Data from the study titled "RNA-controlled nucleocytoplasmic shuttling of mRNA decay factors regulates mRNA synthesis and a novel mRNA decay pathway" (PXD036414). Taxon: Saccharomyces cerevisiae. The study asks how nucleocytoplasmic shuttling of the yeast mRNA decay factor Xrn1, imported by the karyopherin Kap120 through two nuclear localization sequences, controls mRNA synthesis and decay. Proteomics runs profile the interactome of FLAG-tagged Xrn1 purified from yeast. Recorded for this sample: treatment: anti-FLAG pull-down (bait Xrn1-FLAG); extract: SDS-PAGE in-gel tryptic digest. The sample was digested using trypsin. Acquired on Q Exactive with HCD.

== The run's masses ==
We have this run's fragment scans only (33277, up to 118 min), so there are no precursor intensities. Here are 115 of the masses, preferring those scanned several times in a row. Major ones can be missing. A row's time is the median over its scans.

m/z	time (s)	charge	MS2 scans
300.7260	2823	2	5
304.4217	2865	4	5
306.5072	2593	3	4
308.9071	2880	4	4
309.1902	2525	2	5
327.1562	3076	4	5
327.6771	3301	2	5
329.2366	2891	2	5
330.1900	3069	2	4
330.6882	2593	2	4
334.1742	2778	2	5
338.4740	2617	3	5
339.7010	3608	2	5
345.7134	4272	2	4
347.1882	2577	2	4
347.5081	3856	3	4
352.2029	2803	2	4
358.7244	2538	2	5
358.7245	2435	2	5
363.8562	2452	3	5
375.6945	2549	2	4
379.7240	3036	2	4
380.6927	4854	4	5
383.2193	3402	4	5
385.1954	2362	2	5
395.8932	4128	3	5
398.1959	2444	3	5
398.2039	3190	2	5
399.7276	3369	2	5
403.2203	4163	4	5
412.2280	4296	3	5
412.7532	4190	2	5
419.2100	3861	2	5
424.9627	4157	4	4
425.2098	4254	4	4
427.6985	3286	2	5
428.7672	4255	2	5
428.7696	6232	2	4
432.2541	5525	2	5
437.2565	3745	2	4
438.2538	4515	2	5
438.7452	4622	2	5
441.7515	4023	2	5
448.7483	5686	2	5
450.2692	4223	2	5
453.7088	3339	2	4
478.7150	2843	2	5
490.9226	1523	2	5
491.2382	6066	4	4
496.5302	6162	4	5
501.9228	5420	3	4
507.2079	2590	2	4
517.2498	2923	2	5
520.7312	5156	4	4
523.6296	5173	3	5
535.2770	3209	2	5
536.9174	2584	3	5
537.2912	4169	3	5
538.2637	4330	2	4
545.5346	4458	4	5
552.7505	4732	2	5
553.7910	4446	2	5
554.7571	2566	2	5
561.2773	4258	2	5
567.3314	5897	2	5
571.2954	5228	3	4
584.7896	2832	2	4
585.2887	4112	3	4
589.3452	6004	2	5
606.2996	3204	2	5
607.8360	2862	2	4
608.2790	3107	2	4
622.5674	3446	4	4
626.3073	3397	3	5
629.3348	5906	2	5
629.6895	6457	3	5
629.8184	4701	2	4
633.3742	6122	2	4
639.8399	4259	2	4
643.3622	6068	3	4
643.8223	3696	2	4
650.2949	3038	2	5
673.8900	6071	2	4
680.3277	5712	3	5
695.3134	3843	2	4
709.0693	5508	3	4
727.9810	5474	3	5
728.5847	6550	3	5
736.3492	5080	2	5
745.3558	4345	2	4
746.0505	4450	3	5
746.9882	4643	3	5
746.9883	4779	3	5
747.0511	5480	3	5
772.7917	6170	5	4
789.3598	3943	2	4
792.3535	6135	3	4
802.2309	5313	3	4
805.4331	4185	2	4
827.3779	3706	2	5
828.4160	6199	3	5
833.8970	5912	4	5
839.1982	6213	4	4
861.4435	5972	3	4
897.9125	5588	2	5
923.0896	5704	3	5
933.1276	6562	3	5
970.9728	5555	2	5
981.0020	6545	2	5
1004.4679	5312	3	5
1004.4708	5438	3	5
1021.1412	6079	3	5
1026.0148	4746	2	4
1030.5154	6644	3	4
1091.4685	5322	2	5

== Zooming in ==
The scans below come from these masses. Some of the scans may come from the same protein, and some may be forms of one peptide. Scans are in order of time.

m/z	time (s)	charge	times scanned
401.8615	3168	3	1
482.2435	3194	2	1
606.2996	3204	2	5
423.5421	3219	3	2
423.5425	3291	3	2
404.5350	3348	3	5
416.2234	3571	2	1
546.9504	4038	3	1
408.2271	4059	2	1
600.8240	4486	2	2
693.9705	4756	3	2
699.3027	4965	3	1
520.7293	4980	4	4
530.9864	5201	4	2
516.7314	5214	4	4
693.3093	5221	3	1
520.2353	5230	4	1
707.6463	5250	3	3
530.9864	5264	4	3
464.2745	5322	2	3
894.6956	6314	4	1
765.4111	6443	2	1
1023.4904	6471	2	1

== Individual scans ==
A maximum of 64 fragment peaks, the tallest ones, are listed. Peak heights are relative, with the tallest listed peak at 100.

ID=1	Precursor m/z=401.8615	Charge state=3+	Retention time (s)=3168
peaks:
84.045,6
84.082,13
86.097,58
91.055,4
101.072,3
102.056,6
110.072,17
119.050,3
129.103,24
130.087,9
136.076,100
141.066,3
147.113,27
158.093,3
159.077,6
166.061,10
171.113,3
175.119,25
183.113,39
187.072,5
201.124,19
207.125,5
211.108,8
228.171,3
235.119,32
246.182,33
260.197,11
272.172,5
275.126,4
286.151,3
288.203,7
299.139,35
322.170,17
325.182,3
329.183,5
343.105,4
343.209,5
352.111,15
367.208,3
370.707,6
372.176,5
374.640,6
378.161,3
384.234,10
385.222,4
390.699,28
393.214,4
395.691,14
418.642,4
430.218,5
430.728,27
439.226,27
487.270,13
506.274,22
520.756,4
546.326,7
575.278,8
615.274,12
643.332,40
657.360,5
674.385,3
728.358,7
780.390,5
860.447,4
Matched peaks:
m/z 136.076: imm. Y
m/z 643.332: y_5
m/z 299.139: a_2
m/z 390.699: y_6++
m/z 439.226: y_7++
m/z 175.119: y_1
m/z 506.274: y_4
m/z 110.072: imm. H
m/z 322.170: y_5++
m/z 272.172: y_2
m/z 343.209: y_3
m/z 372.176: int. PHH
m/z 780.390: y_6
m/z 520.756: y_8++
m/z 158.093: y_1-NH3
Proposed peptides:
1. YYPHHYAPR (confidence 99%)

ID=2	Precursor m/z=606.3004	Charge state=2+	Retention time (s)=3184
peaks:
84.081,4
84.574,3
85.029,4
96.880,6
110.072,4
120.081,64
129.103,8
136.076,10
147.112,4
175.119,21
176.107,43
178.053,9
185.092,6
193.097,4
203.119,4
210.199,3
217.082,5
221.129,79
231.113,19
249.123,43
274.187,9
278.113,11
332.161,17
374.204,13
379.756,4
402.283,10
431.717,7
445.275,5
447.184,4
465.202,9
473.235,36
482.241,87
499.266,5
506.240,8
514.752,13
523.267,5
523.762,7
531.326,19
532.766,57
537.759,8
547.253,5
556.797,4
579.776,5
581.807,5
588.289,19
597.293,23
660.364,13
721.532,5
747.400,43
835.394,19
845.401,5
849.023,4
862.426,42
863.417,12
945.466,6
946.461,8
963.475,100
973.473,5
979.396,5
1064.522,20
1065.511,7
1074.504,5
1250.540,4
Matched peaks:
m/z 963.475: y_8
m/z 482.241: y_8++
m/z 221.129: a_2
m/z 120.081: imm. F
m/z 532.766: y_9++
m/z 249.123: b_2
m/z 747.400: y_6
m/z 862.426: y_7
m/z 473.235: y_8-H2O++
m/z 597.293: precursor-H2O++
m/z 175.119: y_1
m/z 1064.522: y_9
m/z 231.113: b_2-H2O
m/z 531.326: y_4
m/z 332.161: b_3-H2O
m/z 374.204: y_6++
m/z 660.364: y_5
m/z 402.283: y_3
m/z 465.202: b_4
m/z 274.187: y_2
m/z 431.717: y_7++
m/z 523.762: y_9-H2O++
m/z 945.466: y_8-H2O
m/z 217.082: int. TD
m/z 845.401: y_7-NH3
m/z 447.184: b_4-H2O
m/z 84.081: imm. K-NH3
Proposed peptides:
1. FTTDSEEKVR (confidence 99%)

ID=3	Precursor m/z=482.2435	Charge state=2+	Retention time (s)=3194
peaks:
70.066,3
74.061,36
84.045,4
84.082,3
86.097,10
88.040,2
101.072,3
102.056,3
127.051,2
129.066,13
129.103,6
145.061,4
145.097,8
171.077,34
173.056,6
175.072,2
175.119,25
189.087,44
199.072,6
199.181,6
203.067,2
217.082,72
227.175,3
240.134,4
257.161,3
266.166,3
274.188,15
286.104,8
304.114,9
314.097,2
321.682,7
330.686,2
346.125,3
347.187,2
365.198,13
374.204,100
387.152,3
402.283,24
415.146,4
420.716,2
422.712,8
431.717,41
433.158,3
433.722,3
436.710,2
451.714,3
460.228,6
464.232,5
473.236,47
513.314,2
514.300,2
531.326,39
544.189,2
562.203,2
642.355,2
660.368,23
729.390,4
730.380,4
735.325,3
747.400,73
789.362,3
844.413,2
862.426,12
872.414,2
Against scan 2, the neutral mass is about 248.11 Da lighter. Recurring here: scan 2's y_2, y_3, y_4, y_5, y_6, y_6++, y_7 and y_7++. Moved by the same mass: scan 2's b_4 to 217.082 (b_2 here).
Matched peaks:
m/z 374.204: y_6++
m/z 747.400: y_6
m/z 217.082: b_2
m/z 473.236: precursor-H2O++
m/z 189.087: a_2
m/z 431.717: y_7++
m/z 531.326: y_4
m/z 74.061: a_1
m/z 175.119: y_1
m/z 402.283: y_3
m/z 660.368: y_5
m/z 274.188: y_2
m/z 365.198: y_6-H2O++
m/z 862.426: y_7
m/z 304.114: b_3
m/z 422.712: y_7-H2O++
m/z 286.104: b_3-H2O
m/z 321.682: y_5-H2O++
m/z 199.072: b_2-H2O
m/z 415.146: b_4-H2O
m/z 729.390: y_6-H2O
m/z 84.045: imm. E-H2O
m/z 730.380: y_6-NH3
m/z 266.166: y_4++
m/z 257.161: y_2-NH3
m/z 346.125: int. SEE
m/z 433.158: b_4
m/z 84.082: imm. K-NH3
m/z 789.362: b_7
m/z 102.056: imm. E
m/z 88.040: imm. D
m/z 513.314: y_4-H2O
m/z 514.300: y_4-NH3
m/z 203.067: int. DS
m/z 330.686: y_5++
m/z 642.355: y_5-H2O
m/z 844.413: y_7-H2O
m/z 544.189: b_5-H2O
m/z 562.203: b_5
m/z 175.072: int. DS-CO
Proposed peptides:
1. TDSEEKVR (confidence 99%)

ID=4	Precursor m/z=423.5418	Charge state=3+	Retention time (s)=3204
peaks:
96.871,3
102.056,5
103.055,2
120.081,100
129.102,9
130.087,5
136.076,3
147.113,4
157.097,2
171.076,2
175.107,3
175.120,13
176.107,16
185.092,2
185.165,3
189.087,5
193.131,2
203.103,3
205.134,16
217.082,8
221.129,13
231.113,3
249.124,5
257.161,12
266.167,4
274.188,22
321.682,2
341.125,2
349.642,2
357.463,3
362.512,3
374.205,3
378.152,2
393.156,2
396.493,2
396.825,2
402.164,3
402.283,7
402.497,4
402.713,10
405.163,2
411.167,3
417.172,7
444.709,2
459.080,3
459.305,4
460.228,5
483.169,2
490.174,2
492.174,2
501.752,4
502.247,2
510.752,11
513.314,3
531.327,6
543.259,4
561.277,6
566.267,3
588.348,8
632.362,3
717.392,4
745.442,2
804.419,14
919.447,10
Against scan 2, this peptide measures about 57.02 Da heavier. Recurring here: that scan's b_2, y_1, y_2, y_3 and y_4. Moved by the same mass, divided by the ion's charge: that scan's y_5 to 717.392, y_6 to 804.419, y_6++ to 402.713, y_7 to 919.447, y_7++ to 460.228.
Matched peaks:
m/z 120.081: imm. F
m/z 274.188: y_2
m/z 804.419: y_6
m/z 175.120: y_1
m/z 221.129: a_2
m/z 257.161: y_2-NH3
m/z 510.752: y_8++
m/z 919.447: y_7
m/z 402.713: y_6++
m/z 217.082: int. TD
m/z 402.283: y_3
m/z 561.277: y_9++
m/z 531.327: y_4
m/z 189.087: int. TD-CO
m/z 460.228: y_7++
m/z 102.056: imm. E
m/z 249.124: b_2
m/z 501.752: y_8-H2O++
m/z 717.392: y_5
m/z 266.167: y_4++
m/z 175.107: int. TT-CO
m/z 513.314: y_4-H2O
m/z 203.103: int. TT
m/z 231.113: b_2-H2O
m/z 193.131: y_3-NH3++
m/z 185.092: int. TT-H2O
m/z 405.163: int. TTDS
Proposed peptides:
1. FTTDSE[Carbamidomethyl]EKVR (confidence 70%)

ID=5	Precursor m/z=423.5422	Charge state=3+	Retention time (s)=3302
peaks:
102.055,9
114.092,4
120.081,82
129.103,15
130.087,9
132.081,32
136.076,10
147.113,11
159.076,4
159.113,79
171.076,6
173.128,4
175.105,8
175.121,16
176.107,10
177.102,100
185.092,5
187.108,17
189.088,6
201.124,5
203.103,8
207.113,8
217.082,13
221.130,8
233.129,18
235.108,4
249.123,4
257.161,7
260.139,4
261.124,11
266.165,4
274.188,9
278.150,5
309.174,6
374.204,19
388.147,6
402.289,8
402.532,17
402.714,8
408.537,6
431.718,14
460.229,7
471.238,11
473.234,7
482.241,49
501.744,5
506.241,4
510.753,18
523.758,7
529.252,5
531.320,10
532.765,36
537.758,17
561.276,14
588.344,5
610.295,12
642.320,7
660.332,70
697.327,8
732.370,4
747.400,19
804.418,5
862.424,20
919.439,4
Matched peaks:
m/z 177.102: a_1
m/z 120.081: imm. F
m/z 482.241: y_8++
m/z 532.765: y_9++
m/z 862.424: y_7
m/z 374.204: y_6++
m/z 747.400: y_6
m/z 175.121: y_1
m/z 431.718: y_7++
m/z 217.082: int. TD
m/z 531.320: y_4
m/z 102.055: imm. E
m/z 274.188: y_2
m/z 203.103: int. TT
m/z 257.161: y_2-NH3
m/z 473.234: y_8-H2O++
m/z 523.758: y_9-H2O++
m/z 189.088: int. TD-CO
m/z 185.092: int. TT-H2O
m/z 278.150: a_2
m/z 266.165: y_4++
Proposed peptides:
1. [Carbamidomethyl]-FTTDSEEKVR (confidence 30%)
2. FTTD[Carbamidomethyl]SEEKVR (confidence 25%)

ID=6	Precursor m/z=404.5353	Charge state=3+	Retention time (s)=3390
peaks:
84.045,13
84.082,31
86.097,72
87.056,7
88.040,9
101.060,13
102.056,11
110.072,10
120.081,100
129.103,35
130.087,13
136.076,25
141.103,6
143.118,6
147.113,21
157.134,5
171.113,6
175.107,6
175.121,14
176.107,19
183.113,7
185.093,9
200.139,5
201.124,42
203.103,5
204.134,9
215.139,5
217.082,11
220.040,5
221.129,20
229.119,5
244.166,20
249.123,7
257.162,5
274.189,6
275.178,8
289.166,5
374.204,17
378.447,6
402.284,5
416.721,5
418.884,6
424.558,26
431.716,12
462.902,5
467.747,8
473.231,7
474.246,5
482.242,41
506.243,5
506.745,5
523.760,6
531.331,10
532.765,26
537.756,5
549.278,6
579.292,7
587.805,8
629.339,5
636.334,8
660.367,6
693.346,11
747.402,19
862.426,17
The same neutral mass as scan 2, in a different charge state, but 3 min later. Recurring here: scan 2's y_4, y_5, y_6, y_6++, y_7, y_7++, y_8++ and y_9++.
Matched peaks:
m/z 120.081: imm. F
m/z 482.242: y_8++
m/z 84.082: imm. K-NH3
m/z 532.765: y_9++
m/z 221.129: a_2
m/z 747.402: y_6
m/z 374.204: y_6++
m/z 862.426: y_7
m/z 175.121: y_1
m/z 84.045: imm. E-H2O
m/z 431.716: y_7++
m/z 102.056: imm. E
m/z 531.331: y_4
m/z 88.040: imm. D
m/z 473.231: y_8-H2O++
m/z 249.123: b_2
m/z 523.760: y_9-H2O++
m/z 660.367: y_5
m/z 274.189: y_2
m/z 257.162: y_2-NH3
m/z 402.284: y_3
Proposed peptides:
1. FTTDSEEKVR (confidence 99%)

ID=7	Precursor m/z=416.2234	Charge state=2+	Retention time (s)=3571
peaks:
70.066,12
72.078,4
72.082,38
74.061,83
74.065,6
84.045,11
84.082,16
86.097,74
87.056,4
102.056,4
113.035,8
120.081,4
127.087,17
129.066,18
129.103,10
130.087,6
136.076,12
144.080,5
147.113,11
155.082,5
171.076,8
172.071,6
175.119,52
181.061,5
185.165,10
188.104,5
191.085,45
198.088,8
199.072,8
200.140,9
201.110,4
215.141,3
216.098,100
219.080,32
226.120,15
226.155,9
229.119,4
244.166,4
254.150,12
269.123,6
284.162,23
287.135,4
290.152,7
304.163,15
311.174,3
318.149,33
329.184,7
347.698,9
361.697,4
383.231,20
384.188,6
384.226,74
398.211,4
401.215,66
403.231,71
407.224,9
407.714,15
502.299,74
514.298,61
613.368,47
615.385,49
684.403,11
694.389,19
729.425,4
Matched peaks:
m/z 86.097: imm. L/I
m/z 384.226: precursor-CH4SO++
m/z 401.215: y_3
m/z 514.298: y_4
m/z 175.119: y_1
m/z 613.368: y_5
m/z 191.085: a_2
m/z 72.082: imm. V
m/z 318.149: b_3
m/z 219.080: b_2
m/z 304.163: y_2
m/z 407.714: precursor-NH3++
m/z 254.150: b_3-CH4SO
m/z 70.066: imm. P
m/z 684.403: y_6
m/z 84.045: imm. E-H2O
m/z 290.152: a_3
m/z 384.188: y_3-NH3
m/z 155.082: b_2-CH4SO
m/z 287.135: y_2-NH3
m/z 102.056: imm. E
Proposed peptides:
1. M[Oxidation]AVLPER (confidence 99%)

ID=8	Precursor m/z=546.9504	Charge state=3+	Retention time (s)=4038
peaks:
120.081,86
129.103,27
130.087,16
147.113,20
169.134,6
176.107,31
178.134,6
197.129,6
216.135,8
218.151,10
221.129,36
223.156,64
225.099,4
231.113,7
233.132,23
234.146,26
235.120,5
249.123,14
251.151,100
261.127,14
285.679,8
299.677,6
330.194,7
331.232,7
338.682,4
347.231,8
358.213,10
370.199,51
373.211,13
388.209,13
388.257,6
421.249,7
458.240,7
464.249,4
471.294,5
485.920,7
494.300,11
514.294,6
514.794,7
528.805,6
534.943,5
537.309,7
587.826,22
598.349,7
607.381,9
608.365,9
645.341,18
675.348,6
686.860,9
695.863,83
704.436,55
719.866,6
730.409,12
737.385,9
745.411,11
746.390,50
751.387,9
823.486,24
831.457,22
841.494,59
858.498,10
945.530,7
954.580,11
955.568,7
Compared with scan 2, this peptide measures about 427.24 Da heavier. The peaks in common include that scan's b_2. Shifted by that mass, divided by the ion's charge: that scan's y_6++ to 587.826 (y_10++ here), y_7++ to 645.341 (y_11++ here), y_8++ to 695.863 (y_12++ here), y_9++ to 746.390 (y_13++ here).
Matched peaks:
m/z 120.081: imm. F
m/z 695.863: y_12++
m/z 746.390: y_13++
m/z 221.129: a_2
m/z 129.103: y_1-H2O
m/z 587.826: y_10++
m/z 147.113: y_1
m/z 645.341: y_11++
m/z 130.087: y_1-NH3
m/z 249.123: b_2
m/z 218.151: y_2
m/z 737.385: y_13-H2O++
m/z 686.860: y_12-H2O++
m/z 331.232: y_3
m/z 231.113: b_2-H2O
Proposed peptides:
1. FTTDSEEKVRDLAK (confidence 99%)

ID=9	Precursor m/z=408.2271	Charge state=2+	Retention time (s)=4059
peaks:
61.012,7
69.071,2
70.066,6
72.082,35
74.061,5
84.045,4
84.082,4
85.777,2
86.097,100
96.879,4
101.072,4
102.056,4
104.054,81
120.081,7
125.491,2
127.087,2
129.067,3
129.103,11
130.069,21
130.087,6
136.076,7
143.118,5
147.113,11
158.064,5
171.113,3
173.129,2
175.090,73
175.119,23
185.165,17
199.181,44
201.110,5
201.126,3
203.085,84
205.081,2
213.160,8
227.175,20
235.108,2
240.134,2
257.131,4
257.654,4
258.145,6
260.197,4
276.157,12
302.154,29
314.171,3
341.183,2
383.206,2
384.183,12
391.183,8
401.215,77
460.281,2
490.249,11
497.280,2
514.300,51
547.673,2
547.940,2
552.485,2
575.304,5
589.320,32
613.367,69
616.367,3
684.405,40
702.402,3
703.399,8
Compared with scan 7, the neutral mass is about 15.99 Da lighter. The peaks in common include scan 7's y_1, y_3, y_4, y_5 and y_6. Shifted by that mass: that scan's b_2 to 203.085, b_3 to 302.154.
Matched peaks:
m/z 86.097: imm. L/I
m/z 203.085: b_2
m/z 104.054: imm. M
m/z 401.215: y_3
m/z 175.090: a_2
m/z 613.367: y_5
m/z 514.300: y_4
m/z 684.405: y_6
m/z 72.082: imm. V
m/z 302.154: b_3
m/z 175.119: y_1
m/z 185.165: int. VL-CO
m/z 213.160: int. VL
m/z 70.066: imm. P
m/z 143.118: int. AV-CO
m/z 102.056: imm. E
m/z 84.045: imm. E-H2O
m/z 257.654: y_4++
m/z 171.113: int. AV
m/z 383.206: y_3-H2O
Proposed peptides:
1. MAVLPER (confidence 98%)

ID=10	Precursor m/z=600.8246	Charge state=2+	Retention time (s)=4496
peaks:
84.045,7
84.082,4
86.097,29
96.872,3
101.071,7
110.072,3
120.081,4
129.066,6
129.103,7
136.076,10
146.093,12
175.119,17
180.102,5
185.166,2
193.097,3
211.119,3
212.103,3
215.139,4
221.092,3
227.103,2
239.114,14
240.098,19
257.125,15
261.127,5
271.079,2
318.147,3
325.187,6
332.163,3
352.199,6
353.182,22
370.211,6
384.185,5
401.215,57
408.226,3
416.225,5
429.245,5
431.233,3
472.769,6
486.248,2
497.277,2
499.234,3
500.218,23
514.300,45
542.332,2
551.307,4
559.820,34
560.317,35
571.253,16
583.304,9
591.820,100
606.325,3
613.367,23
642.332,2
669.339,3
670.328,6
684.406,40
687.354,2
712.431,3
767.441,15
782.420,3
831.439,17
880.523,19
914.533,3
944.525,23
Compared with scan 7, the neutral mass is about 369.20 Da heavier. Shared peaks include scan 7's y_1, y_3, y_4, y_5 and y_6. Shifted by that mass: that scan's b_3 to 687.354 (b_6 here).
Matched peaks:
m/z 591.820: precursor-H2O++
m/z 401.215: y_3
m/z 514.300: y_4
m/z 684.406: y_6
m/z 86.097: imm. L/I
m/z 613.367: y_5
m/z 500.218: b_4-NH3
m/z 944.525: y_8
m/z 353.182: b_3-NH3
m/z 880.523: y_8-CH4SO
m/z 240.098: b_2-NH3
m/z 175.119: y_1
m/z 831.439: y_7
m/z 571.253: b_5-NH3
m/z 257.125: b_2
m/z 767.441: y_7-CH4SO
m/z 239.114: b_2-H2O
m/z 84.045: imm. E-H2O
m/z 101.071: a_1
m/z 670.328: b_6-NH3
m/z 352.199: b_3-H2O
m/z 472.769: y_8++
m/z 370.211: b_3
m/z 384.185: y_3-NH3
m/z 416.225: y_7++
m/z 261.127: int. LM[Oxidation]
m/z 431.233: int. LM[Oxidation]AV
m/z 499.234: b_4-H2O
m/z 318.147: int. M[Oxidation]AV
m/z 669.339: b_6-H2O
m/z 782.420: b_7-H2O
m/z 332.163: int. LM[Oxidation]A
m/z 227.103: int. PE
m/z 687.354: b_6
m/z 497.277: y_4-NH3
Proposed peptides:
1. QQLM[Oxidation]AVLPER (confidence 99%)

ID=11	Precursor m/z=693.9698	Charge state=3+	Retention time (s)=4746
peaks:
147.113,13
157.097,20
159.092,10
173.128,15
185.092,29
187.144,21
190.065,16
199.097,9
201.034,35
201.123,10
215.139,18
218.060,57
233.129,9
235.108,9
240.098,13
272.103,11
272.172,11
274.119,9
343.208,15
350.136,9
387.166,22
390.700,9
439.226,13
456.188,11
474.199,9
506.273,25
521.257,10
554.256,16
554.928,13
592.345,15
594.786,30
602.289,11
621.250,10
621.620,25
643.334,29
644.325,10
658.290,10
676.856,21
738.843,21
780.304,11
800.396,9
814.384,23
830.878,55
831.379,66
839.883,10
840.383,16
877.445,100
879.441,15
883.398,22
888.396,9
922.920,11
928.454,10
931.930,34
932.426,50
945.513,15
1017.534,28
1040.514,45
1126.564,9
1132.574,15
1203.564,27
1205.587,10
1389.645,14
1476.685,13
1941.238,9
Relative to scan 1, this peptide measures about 876.32 Da heavier. Shared peaks include scan 1's y_2, y_3, y_4, y_5, y_6++ and y_7++.
Matched peaks:
m/z 877.445: y_7
m/z 831.379: y_12-H2O++ isotope
m/z 218.060: b_2
m/z 830.878: y_12-H2O++
m/z 932.426: y_14++ isotope
m/z 1040.514: y_8
m/z 931.930: y_14++
m/z 185.092: int. PS
m/z 643.334: y_5
m/z 1203.564: y_9
m/z 506.273: y_4
m/z 621.620: y_14+++
m/z 387.166: int. PSW[Oxidation]
m/z 883.398: y_13++
m/z 738.843: y_11++
m/z 157.097: int. PS-CO
m/z 190.065: a_2
m/z 840.383: y_12++ isotope
m/z 343.208: y_3
m/z 1389.645: y_10
m/z 439.226: y_7++
m/z 1476.685: y_11
m/z 272.172: y_2
m/z 922.920: y_14-H2O++
m/z 602.289: y_9++
m/z 839.883: y_12++
m/z 159.092: imm. W
m/z 390.700: y_6++
m/z 235.108: int. YA
m/z 274.119: int. SW
m/z 474.199: int. PSW[Oxidation]S
Proposed peptides:
1. GC[Carbamidomethyl]PSW[Oxidation]SWYYPHHYAPR (confidence 90%)

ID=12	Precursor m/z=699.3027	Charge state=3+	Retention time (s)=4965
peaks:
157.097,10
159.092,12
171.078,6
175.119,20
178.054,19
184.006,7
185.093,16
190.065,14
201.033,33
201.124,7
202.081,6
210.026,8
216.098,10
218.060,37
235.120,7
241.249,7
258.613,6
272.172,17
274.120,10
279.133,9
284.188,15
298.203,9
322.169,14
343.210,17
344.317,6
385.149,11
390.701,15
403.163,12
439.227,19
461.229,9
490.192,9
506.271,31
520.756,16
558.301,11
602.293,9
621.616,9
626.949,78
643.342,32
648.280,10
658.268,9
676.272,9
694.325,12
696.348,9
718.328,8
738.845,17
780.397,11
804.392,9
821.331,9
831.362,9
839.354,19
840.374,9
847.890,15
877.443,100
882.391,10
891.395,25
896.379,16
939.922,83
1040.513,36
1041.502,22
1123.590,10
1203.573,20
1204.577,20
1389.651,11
Relative to scan 11, the neutral mass is about 16.00 Da heavier. Shared peaks include scan 11's y_6++, y_7, y_7++, y_8, y_9, y_9++, y_10 and y_11++. Shifted by that mass, divided by the ion's charge: that scan's y_12++ to 847.890, y_13++ to 891.395, y_14++ to 939.922, y_14+++ to 626.949.
Matched peaks:
m/z 877.443: y_7
m/z 939.922: y_14++
m/z 626.949: y_14+++
m/z 218.060: b_2
m/z 1040.513: y_8
m/z 506.271: y_4
m/z 891.395: y_13++
m/z 1204.577: y_9 isotope
m/z 175.119: y_1
m/z 1203.573: y_9
m/z 439.227: y_7++
m/z 272.172: y_2
m/z 343.210: y_3
m/z 738.845: y_11++
m/z 520.756: y_8++
m/z 185.093: int. PS
m/z 390.701: y_6++
m/z 847.890: y_12++
m/z 322.169: y_5++
m/z 190.065: a_2
m/z 159.092: imm. W
m/z 403.163: int. PSW[Dioxidation]
m/z 780.397: y_6
m/z 1389.651: y_10
m/z 385.149: int. PSW[Dioxidation]-H2O
m/z 274.120: int. SW
m/z 882.391: y_13-H2O++
m/z 157.097: int. PS-CO
m/z 490.192: int. PSW[Dioxidation]S
m/z 676.272: int. PSW[Dioxidation]SW
m/z 602.293: y_9++
m/z 235.120: int. PH
Proposed peptides:
1. GC[Carbamidomethyl]PSW[Dioxidation]SWYYPHHYAPR (confidence 90%)

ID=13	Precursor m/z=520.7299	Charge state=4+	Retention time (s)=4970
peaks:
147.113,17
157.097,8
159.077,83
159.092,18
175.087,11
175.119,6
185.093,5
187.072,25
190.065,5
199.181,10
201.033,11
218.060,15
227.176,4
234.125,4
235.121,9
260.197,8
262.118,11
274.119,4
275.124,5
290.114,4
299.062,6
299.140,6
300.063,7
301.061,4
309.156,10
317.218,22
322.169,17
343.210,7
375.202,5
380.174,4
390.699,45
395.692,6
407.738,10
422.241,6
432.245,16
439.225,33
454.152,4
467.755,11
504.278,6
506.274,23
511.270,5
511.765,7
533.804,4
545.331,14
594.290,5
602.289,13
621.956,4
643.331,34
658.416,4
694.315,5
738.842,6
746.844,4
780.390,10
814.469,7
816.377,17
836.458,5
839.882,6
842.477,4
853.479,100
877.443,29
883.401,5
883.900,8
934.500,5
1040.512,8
Matched peaks:
m/z 390.699: y_6++
m/z 643.331: y_5
m/z 439.225: y_7++
m/z 877.443: y_7
m/z 506.274: y_4
m/z 159.092: imm. W
m/z 322.169: y_5++
m/z 218.060: b_2
m/z 602.289: y_9++
m/z 780.390: y_6
m/z 1040.512: y_8
m/z 883.900: y_13++ isotope
m/z 343.210: y_3
m/z 175.119: y_1
m/z 839.882: y_12++
m/z 190.065: a_2
m/z 883.401: y_13++
m/z 746.844: y_11++
Proposed peptides:
1. GC[Carbamidomethyl]PSWSW[Oxidation]YYPHHYAPR (confidence 40%)
2. GC[Carbamidomethyl]PSW[Oxidation]SWYYPHHYAPR (confidence 30%)

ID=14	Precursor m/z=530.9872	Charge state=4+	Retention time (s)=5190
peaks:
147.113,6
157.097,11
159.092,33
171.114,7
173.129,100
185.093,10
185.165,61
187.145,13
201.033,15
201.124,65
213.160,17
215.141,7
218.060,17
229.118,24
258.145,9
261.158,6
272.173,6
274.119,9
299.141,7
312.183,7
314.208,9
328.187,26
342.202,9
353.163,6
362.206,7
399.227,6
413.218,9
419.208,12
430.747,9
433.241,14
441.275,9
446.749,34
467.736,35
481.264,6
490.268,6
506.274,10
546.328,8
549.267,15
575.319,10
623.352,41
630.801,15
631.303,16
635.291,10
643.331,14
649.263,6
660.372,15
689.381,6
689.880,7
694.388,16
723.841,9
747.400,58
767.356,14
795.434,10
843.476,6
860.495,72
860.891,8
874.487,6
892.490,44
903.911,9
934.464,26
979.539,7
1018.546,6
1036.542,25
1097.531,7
Against scan 12, the neutral mass is about 25.03 Da heavier. Recurring here: that scan's b_2, y_2 and y_4. Shifted by that mass, divided by the ion's charge: that scan's y_13++ to 903.911, y_14+++ to 635.291.
Matched peaks:
m/z 467.736: y_7++
m/z 159.092: imm. W
m/z 934.464: y_7
m/z 218.060: b_2
m/z 631.303: y_9++ isotope
m/z 630.801: y_9++
m/z 549.267: y_8++
m/z 767.356: y_11++
m/z 643.331: y_5
m/z 419.208: y_6++
m/z 506.274: y_4
m/z 635.291: y_14+++
m/z 903.911: y_13++
m/z 723.841: y_10++
m/z 1097.531: y_8
m/z 272.173: y_2
Proposed peptides:
1. GC[Carbamidomethyl]PSWSWYYPH[Carbamidomethyl]HYAPR (confidence 85%)

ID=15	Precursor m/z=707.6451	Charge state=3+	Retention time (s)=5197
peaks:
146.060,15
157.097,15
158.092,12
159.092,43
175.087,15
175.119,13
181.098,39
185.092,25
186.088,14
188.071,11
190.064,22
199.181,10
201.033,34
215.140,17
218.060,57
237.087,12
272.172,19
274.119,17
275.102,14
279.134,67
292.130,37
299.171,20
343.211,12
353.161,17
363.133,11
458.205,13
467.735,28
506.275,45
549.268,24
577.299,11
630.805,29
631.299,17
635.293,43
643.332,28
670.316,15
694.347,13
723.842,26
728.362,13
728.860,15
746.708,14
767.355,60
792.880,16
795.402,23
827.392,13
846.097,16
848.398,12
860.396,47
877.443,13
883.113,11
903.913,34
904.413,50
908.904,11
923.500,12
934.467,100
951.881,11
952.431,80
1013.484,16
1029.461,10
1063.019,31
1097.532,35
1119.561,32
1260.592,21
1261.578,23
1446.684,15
Same neutral mass as scan 14, at another charge and at about the same time. Shared peaks include scan 14's y_7++, y_8, y_8++, y_9++, y_10++, y_11++, y_13++ and y_14+++.
Matched peaks:
m/z 934.467: y_7
m/z 952.431: y_14++
m/z 767.355: y_11++
m/z 218.060: b_2
m/z 904.413: y_13++ isotope
m/z 860.396: y_12++
m/z 506.275: y_4
m/z 159.092: imm. W
m/z 635.293: y_14+++
m/z 1097.532: y_8
m/z 903.913: y_13++
m/z 630.805: y_9++
m/z 467.735: y_7++
m/z 643.332: y_5
m/z 723.842: y_10++
m/z 185.092: int. PS
m/z 549.268: y_8++
m/z 190.064: a_2
m/z 1260.592: y_9
m/z 272.172: y_2
m/z 274.119: int. SW
m/z 157.097: int. PS-CO
m/z 1446.684: y_10
m/z 458.205: int. PSWS
m/z 175.119: y_1
m/z 158.092: y_1-NH3
m/z 343.211: y_3
Proposed peptides:
1. GC[Carbamidomethyl]PSWSWYYPH[Carbamidomethyl]HYAPR (confidence 70%)

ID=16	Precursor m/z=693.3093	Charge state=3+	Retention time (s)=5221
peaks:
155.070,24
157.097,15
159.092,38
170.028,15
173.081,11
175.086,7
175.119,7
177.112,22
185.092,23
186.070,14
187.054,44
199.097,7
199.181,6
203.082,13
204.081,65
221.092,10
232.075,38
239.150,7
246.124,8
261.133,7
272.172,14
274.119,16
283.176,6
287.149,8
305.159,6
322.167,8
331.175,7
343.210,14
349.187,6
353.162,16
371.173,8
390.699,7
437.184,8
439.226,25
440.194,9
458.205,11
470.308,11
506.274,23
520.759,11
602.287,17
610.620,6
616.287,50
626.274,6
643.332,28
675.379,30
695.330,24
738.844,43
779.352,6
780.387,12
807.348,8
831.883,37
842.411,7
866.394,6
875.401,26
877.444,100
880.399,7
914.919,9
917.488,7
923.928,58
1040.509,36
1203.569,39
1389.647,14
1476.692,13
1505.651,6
Relative to scan 14, this peptide measures about 43.01 Da lighter. Shared peaks include that scan's y_2, y_4 and y_5.
Matched peaks:
m/z 877.444: y_7
m/z 204.081: a_2
m/z 923.928: y_14++
m/z 616.287: y_14+++
m/z 738.844: y_11++
m/z 1203.569: y_9
m/z 232.075: b_2
m/z 159.092: imm. W
m/z 831.883: y_12++
m/z 1040.509: y_8
m/z 643.332: y_5
m/z 875.401: y_13++
m/z 439.226: y_7++
m/z 695.330: y_10++
m/z 506.274: y_4
m/z 185.092: int. PS
m/z 602.287: y_9++
m/z 353.162: int. PSW-H2O
m/z 274.119: int. SW
m/z 157.097: int. PS-CO
m/z 343.210: y_3
m/z 1389.647: y_10
m/z 272.172: y_2
m/z 1476.692: y_11
m/z 780.387: y_6
m/z 458.205: int. PSWS
m/z 520.759: y_8++
m/z 914.919: y_14-H2O++
m/z 246.124: int. SW-CO
m/z 371.173: int. PSW
m/z 437.184: int. SWY
m/z 807.348: int. PSWSWY
m/z 322.167: y_5++
m/z 390.699: y_6++
m/z 175.119: y_1
m/z 866.394: y_13-H2O++
Proposed peptides:
1. GC[Propionamide]PSWSWYYPHHYAPR (confidence 75%)

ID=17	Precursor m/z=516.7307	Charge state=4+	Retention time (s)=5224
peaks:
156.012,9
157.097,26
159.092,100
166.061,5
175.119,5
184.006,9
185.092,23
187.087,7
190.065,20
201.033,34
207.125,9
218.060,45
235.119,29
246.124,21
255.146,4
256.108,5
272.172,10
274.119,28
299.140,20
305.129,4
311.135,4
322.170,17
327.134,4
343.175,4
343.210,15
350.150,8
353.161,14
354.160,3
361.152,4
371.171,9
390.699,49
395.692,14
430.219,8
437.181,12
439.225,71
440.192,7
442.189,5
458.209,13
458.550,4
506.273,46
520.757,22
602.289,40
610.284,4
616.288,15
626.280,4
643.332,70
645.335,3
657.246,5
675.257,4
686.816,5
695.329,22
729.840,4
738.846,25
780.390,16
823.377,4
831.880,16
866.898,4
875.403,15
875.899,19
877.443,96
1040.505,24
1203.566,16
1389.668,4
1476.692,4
Compared with scan 14, the neutral mass is about 57.03 Da lighter. Shared peaks include scan 14's b_2, y_2, y_4 and y_5. Moved by the same mass, divided by the ion's charge: that scan's y_6++ to 390.699, y_7 to 877.443, y_7++ to 439.225, y_8 to 1040.505, y_8++ to 520.757.
Matched peaks:
m/z 159.092: imm. W
m/z 877.443: y_7
m/z 439.225: y_7++
m/z 643.332: y_5
m/z 390.699: y_6++
m/z 506.273: y_4
m/z 218.060: b_2
m/z 602.289: y_9++
m/z 235.119: int. PH
m/z 274.119: int. SW
m/z 157.097: int. PS-CO
m/z 738.846: y_11++
m/z 1040.505: y_8
m/z 185.092: int. PS
m/z 520.757: y_8++
m/z 695.329: y_10++
m/z 246.124: int. SW-CO
m/z 299.140: int. YY-CO
m/z 190.065: a_2
m/z 875.899: y_13++ isotope
m/z 322.170: y_5++
m/z 780.390: y_6
m/z 1203.566: y_9
m/z 831.880: y_12++
m/z 875.403: y_13++
m/z 343.210: y_3
m/z 616.288: y_14+++
m/z 353.161: int. PSW-H2O
m/z 437.181: int. SWY
m/z 272.172: y_2
m/z 371.171: int. PSW
m/z 207.125: int. PH-CO
m/z 350.150: int. WY
m/z 686.816: y_10-NH3++
m/z 657.246: b_6-H2O
m/z 175.119: y_1
m/z 256.108: int. SW-H2O
m/z 675.257: b_6
m/z 327.134: int. YY
m/z 729.840: y_11-H2O++
m/z 1476.692: y_11
m/z 823.377: y_12-NH3++
m/z 361.152: int. SWS
m/z 255.146: y_2-NH3
Proposed peptides:
1. GC[Carbamidomethyl]PSWSWYYPHHYAPR (confidence 99%)

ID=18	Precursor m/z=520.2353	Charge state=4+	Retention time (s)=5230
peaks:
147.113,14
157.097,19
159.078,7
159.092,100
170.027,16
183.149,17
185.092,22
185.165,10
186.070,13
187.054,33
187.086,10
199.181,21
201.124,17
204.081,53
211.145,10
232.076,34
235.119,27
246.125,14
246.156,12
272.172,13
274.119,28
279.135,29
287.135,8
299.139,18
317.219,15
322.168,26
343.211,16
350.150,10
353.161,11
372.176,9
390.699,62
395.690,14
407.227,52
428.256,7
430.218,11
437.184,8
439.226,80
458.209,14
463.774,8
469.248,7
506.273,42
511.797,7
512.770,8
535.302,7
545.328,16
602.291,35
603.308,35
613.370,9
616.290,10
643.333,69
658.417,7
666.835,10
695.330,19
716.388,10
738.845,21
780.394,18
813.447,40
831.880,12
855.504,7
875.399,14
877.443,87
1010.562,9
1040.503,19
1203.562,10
Compared with scan 17, this peptide measures about 14.02 Da heavier. Recurring here: scan 17's y_8, y_9, y_9++, y_10++, y_11++, y_12++, y_13++ and y_14+++. Moved by the same mass: scan 17's b_2 to 232.076.
Matched peaks:
m/z 159.092: imm. W
m/z 877.443: y_7
m/z 439.226: y_7++
m/z 643.333: y_5
m/z 390.699: y_6++
m/z 204.081: a_2
m/z 506.273: y_4
m/z 602.291: y_9++
m/z 232.076: b_2
m/z 274.119: int. SW
m/z 235.119: int. PH
m/z 322.168: y_5++
m/z 185.092: int. PS
m/z 738.845: y_11++
m/z 1040.503: y_8
m/z 695.330: y_10++
m/z 157.097: int. PS-CO
m/z 780.394: y_6
m/z 343.211: y_3
m/z 246.125: int. SW-CO
m/z 875.399: y_13++
m/z 272.172: y_2
m/z 831.880: y_12++
m/z 350.150: int. WY
m/z 616.290: y_14+++
m/z 1203.562: y_9
m/z 372.176: int. PHH
m/z 437.184: int. SWY
Proposed peptides:
1. GC[Propionamide]PSWSWYYPHHYAPR (confidence 75%)

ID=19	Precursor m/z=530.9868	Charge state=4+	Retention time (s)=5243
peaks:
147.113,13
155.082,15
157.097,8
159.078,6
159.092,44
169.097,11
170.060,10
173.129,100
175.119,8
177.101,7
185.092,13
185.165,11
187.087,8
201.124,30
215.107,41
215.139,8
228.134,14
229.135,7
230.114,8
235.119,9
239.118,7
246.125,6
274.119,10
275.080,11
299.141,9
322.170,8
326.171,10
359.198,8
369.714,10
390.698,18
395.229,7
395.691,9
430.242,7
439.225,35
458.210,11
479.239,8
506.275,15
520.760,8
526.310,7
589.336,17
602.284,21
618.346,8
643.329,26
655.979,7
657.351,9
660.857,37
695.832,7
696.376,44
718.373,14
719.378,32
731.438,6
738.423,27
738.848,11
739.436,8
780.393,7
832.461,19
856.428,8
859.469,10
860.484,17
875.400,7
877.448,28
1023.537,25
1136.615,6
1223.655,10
Against scan 17, the neutral mass is about 57.02 Da heavier. The peaks in common include that scan's y_6, y_6++, y_7, y_7++, y_8++, y_9++, y_11++ and y_13++. Shifted by that mass: that scan's b_2 to 275.080.
Matched peaks:
m/z 159.092: imm. W
m/z 439.225: y_7++
m/z 877.448: y_7
m/z 643.329: y_5
m/z 602.284: y_9++
m/z 390.698: y_6++
m/z 506.275: y_4
m/z 738.848: y_11++
m/z 275.080: b_2
m/z 322.170: y_5++
m/z 175.119: y_1
m/z 520.760: y_8++
m/z 780.393: y_6
m/z 875.400: y_13++
Proposed peptides:
1. [Carbamidomethyl]-GC[Carbamidomethyl]PSWSWYYPHHYAPR (confidence 85%)

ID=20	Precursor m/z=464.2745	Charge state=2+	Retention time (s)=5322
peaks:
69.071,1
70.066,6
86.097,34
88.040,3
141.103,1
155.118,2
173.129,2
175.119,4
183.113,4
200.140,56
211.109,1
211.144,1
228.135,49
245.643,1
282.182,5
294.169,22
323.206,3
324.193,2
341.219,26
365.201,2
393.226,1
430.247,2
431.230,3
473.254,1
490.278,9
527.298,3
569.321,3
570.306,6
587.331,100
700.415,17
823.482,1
Matched peaks:
m/z 587.331: y_5
m/z 200.140: a_2
m/z 228.135: b_2
m/z 86.097: imm. L/I
m/z 341.219: b_3
m/z 294.169: y_5++
m/z 700.415: y_6
m/z 490.278: y_4
m/z 70.066: imm. P
m/z 570.306: y_5-NH3
m/z 175.119: y_1
m/z 323.206: b_3-H2O
m/z 324.193: b_3-NH3
m/z 245.643: y_4++
m/z 473.254: y_4-NH3
m/z 211.109: b_2-NH3
m/z 211.144: int. IP
m/z 393.226: y_3
Proposed peptides:
1. NLIPPAFR (confidence 99%)

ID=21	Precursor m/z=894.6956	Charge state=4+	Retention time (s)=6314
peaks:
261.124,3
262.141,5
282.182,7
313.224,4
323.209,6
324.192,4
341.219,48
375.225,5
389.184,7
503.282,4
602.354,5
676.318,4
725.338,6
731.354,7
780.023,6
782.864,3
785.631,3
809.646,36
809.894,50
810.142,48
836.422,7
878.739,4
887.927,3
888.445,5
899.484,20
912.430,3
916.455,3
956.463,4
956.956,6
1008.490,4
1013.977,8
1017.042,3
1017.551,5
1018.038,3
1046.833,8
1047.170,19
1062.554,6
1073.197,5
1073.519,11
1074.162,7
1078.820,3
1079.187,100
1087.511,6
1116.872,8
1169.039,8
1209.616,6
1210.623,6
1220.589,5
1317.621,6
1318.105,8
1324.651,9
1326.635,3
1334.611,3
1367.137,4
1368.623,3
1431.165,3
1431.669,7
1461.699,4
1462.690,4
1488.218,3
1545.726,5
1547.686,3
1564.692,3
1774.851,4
Matched peaks: no assignments
Proposed peptides: unassigned

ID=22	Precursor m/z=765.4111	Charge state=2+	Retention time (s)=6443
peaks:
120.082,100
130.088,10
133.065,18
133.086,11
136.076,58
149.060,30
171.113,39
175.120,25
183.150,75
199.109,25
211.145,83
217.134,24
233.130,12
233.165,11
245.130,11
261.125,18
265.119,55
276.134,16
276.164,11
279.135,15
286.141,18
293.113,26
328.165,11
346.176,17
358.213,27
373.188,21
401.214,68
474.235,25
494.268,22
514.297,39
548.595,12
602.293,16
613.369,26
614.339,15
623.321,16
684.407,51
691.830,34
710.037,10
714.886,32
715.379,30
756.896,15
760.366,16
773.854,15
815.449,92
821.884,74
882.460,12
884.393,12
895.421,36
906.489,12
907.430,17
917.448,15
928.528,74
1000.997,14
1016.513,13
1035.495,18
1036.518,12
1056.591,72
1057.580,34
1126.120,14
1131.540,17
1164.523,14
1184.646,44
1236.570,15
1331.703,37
Relative to scan 9, this peptide measures about 714.37 Da heavier. Shared peaks include scan 9's y_1, y_3, y_4, y_5 and y_6. Moved by the same mass: scan 9's b_2 to 917.448 (b_8 here), b_3 to 1016.513 (b_9 here).
Matched peaks:
m/z 120.082: imm. F
m/z 815.449: y_7
m/z 211.145: int. LP
m/z 183.150: int. LP-CO
m/z 928.528: y_8
m/z 1056.591: y_9
m/z 401.214: y_3
m/z 684.407: y_6
m/z 1184.646: y_10
m/z 514.297: y_4
m/z 171.113: a_2
m/z 1331.703: y_11
m/z 714.886: y_12++
m/z 715.379: b_6
m/z 613.369: y_5
m/z 175.120: y_1
m/z 199.109: b_2
m/z 474.235: b_4
m/z 217.134: int. PF-CO
m/z 373.188: int. PFQ
m/z 346.176: b_3
m/z 276.134: int. FQ
m/z 602.293: b_5
m/z 756.896: precursor-NH3++
m/z 917.448: b_8
m/z 1016.513: b_9
m/z 245.130: int. PF
m/z 328.165: b_3-H2O
Proposed peptides:
1. TPFQQLMAVLPER (confidence 99%)

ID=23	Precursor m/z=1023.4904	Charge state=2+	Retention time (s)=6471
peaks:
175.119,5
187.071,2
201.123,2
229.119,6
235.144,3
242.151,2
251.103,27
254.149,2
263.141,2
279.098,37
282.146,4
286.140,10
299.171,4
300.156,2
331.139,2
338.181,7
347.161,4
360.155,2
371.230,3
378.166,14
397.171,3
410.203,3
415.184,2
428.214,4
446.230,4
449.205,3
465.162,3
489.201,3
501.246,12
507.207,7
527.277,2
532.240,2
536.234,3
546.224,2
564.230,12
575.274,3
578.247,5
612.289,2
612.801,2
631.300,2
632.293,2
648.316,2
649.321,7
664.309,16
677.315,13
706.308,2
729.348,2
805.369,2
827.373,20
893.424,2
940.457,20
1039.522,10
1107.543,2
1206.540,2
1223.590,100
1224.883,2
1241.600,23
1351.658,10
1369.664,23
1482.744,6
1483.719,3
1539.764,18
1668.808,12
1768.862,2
Matched peaks:
m/z 279.098: b_2
m/z 251.103: a_2
m/z 1369.664: y_9
m/z 1241.600: y_8
m/z 827.373: y_5
m/z 940.457: y_6
m/z 1539.764: y_11
m/z 664.309: y_4
m/z 378.166: b_3
m/z 677.315: b_6
m/z 564.230: b_5
m/z 501.246: y_3
m/z 1668.808: y_12
m/z 1039.522: y_7
m/z 286.140: int. VEG
m/z 649.321: a_6
m/z 507.207: b_4
m/z 338.181: y_2
m/z 229.119: int. VE
m/z 1482.744: y_10
m/z 175.119: y_1
m/z 428.214: int. EGLQ
m/z 282.146: int. EGL-H2O
m/z 299.171: int. GLQ
m/z 536.234: a_5
m/z 235.144: int. YV-CO
m/z 489.201: b_4-H2O
m/z 449.205: int. YVEG
m/z 805.369: b_7
m/z 263.141: int. YV
m/z 546.224: b_5-H2O
m/z 201.123: int. VE-CO
m/z 187.071: int. EG
m/z 360.155: b_3-H2O
m/z 300.156: int. EGL
m/z 242.151: int. LQ
m/z 331.139: int. QW[Oxidation]
Proposed peptides:
1. DYVEGLQW[Oxidation]VLYYYYR (confidence 90%)

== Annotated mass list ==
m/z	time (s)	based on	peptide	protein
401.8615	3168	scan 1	YYPHHYAPR	XRN1
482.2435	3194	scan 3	TDSEEKVR	XRN1
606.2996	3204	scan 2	FTTDSEEKVR	XRN1
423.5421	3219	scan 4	FTTDSE[Carbamidomethyl]EKVR (uncertain)	XRN1, if the peptide is right
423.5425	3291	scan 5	[Carbamidomethyl]-FTTDSEEKVR (only a guess)	XRN1, if the peptide is right
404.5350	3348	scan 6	FTTDSEEKVR	XRN1
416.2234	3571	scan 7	M[Oxidation]AVLPER	XRN1
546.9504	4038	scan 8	FTTDSEEKVRDLAK	XRN1
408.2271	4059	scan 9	MAVLPER	XRN1
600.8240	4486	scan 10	QQLM[Oxidation]AVLPER	XRN1
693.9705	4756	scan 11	GC[Carbamidomethyl]PSW[Oxidation]SWYYPHHYAPR	XRN1
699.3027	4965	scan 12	GC[Carbamidomethyl]PSW[Dioxidation]SWYYPHHYAPR	XRN1
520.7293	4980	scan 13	GC[Carbamidomethyl]PSWSW[Oxidation]YYPHHYAPR (only a guess)	XRN1, if the peptide is right
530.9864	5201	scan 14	GC[Carbamidomethyl]PSWSWYYPH[Carbamidomethyl]HYAPR	XRN1
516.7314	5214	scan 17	GC[Carbamidomethyl]PSWSWYYPHHYAPR	XRN1
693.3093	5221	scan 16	GC[Propionamide]PSWSWYYPHHYAPR (uncertain)	XRN1, if the peptide is right
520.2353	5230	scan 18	GC[Propionamide]PSWSWYYPHHYAPR (uncertain)	XRN1, if the peptide is right
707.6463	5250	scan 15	GC[Carbamidomethyl]PSWSWYYPH[Carbamidomethyl]HYAPR (uncertain)	XRN1, if the peptide is right
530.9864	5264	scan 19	[Carbamidomethyl]-GC[Carbamidomethyl]PSWSWYYPHHYAPR	XRN1
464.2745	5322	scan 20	NLIPPAFR	XRN1
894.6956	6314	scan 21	unknown	-
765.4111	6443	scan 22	TPFQQLMAVLPER	XRN1
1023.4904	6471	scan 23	DYVEGLQW[Oxidation]VLYYYYR	XRN1

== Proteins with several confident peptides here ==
- Scans 1, 2, 3, 6, 7, 8, 9, 10, 11, 12, 14, 17, 19, 20, 22 and 23: 10 peptides of 5'-3' exoribonuclease 1 (XRN1, P22147). These scans cover residues 522-566, 587-599 and 602-609 of its 1528 residues. Scans 4, 5, 13, 15, 16 and 18 may belong here too.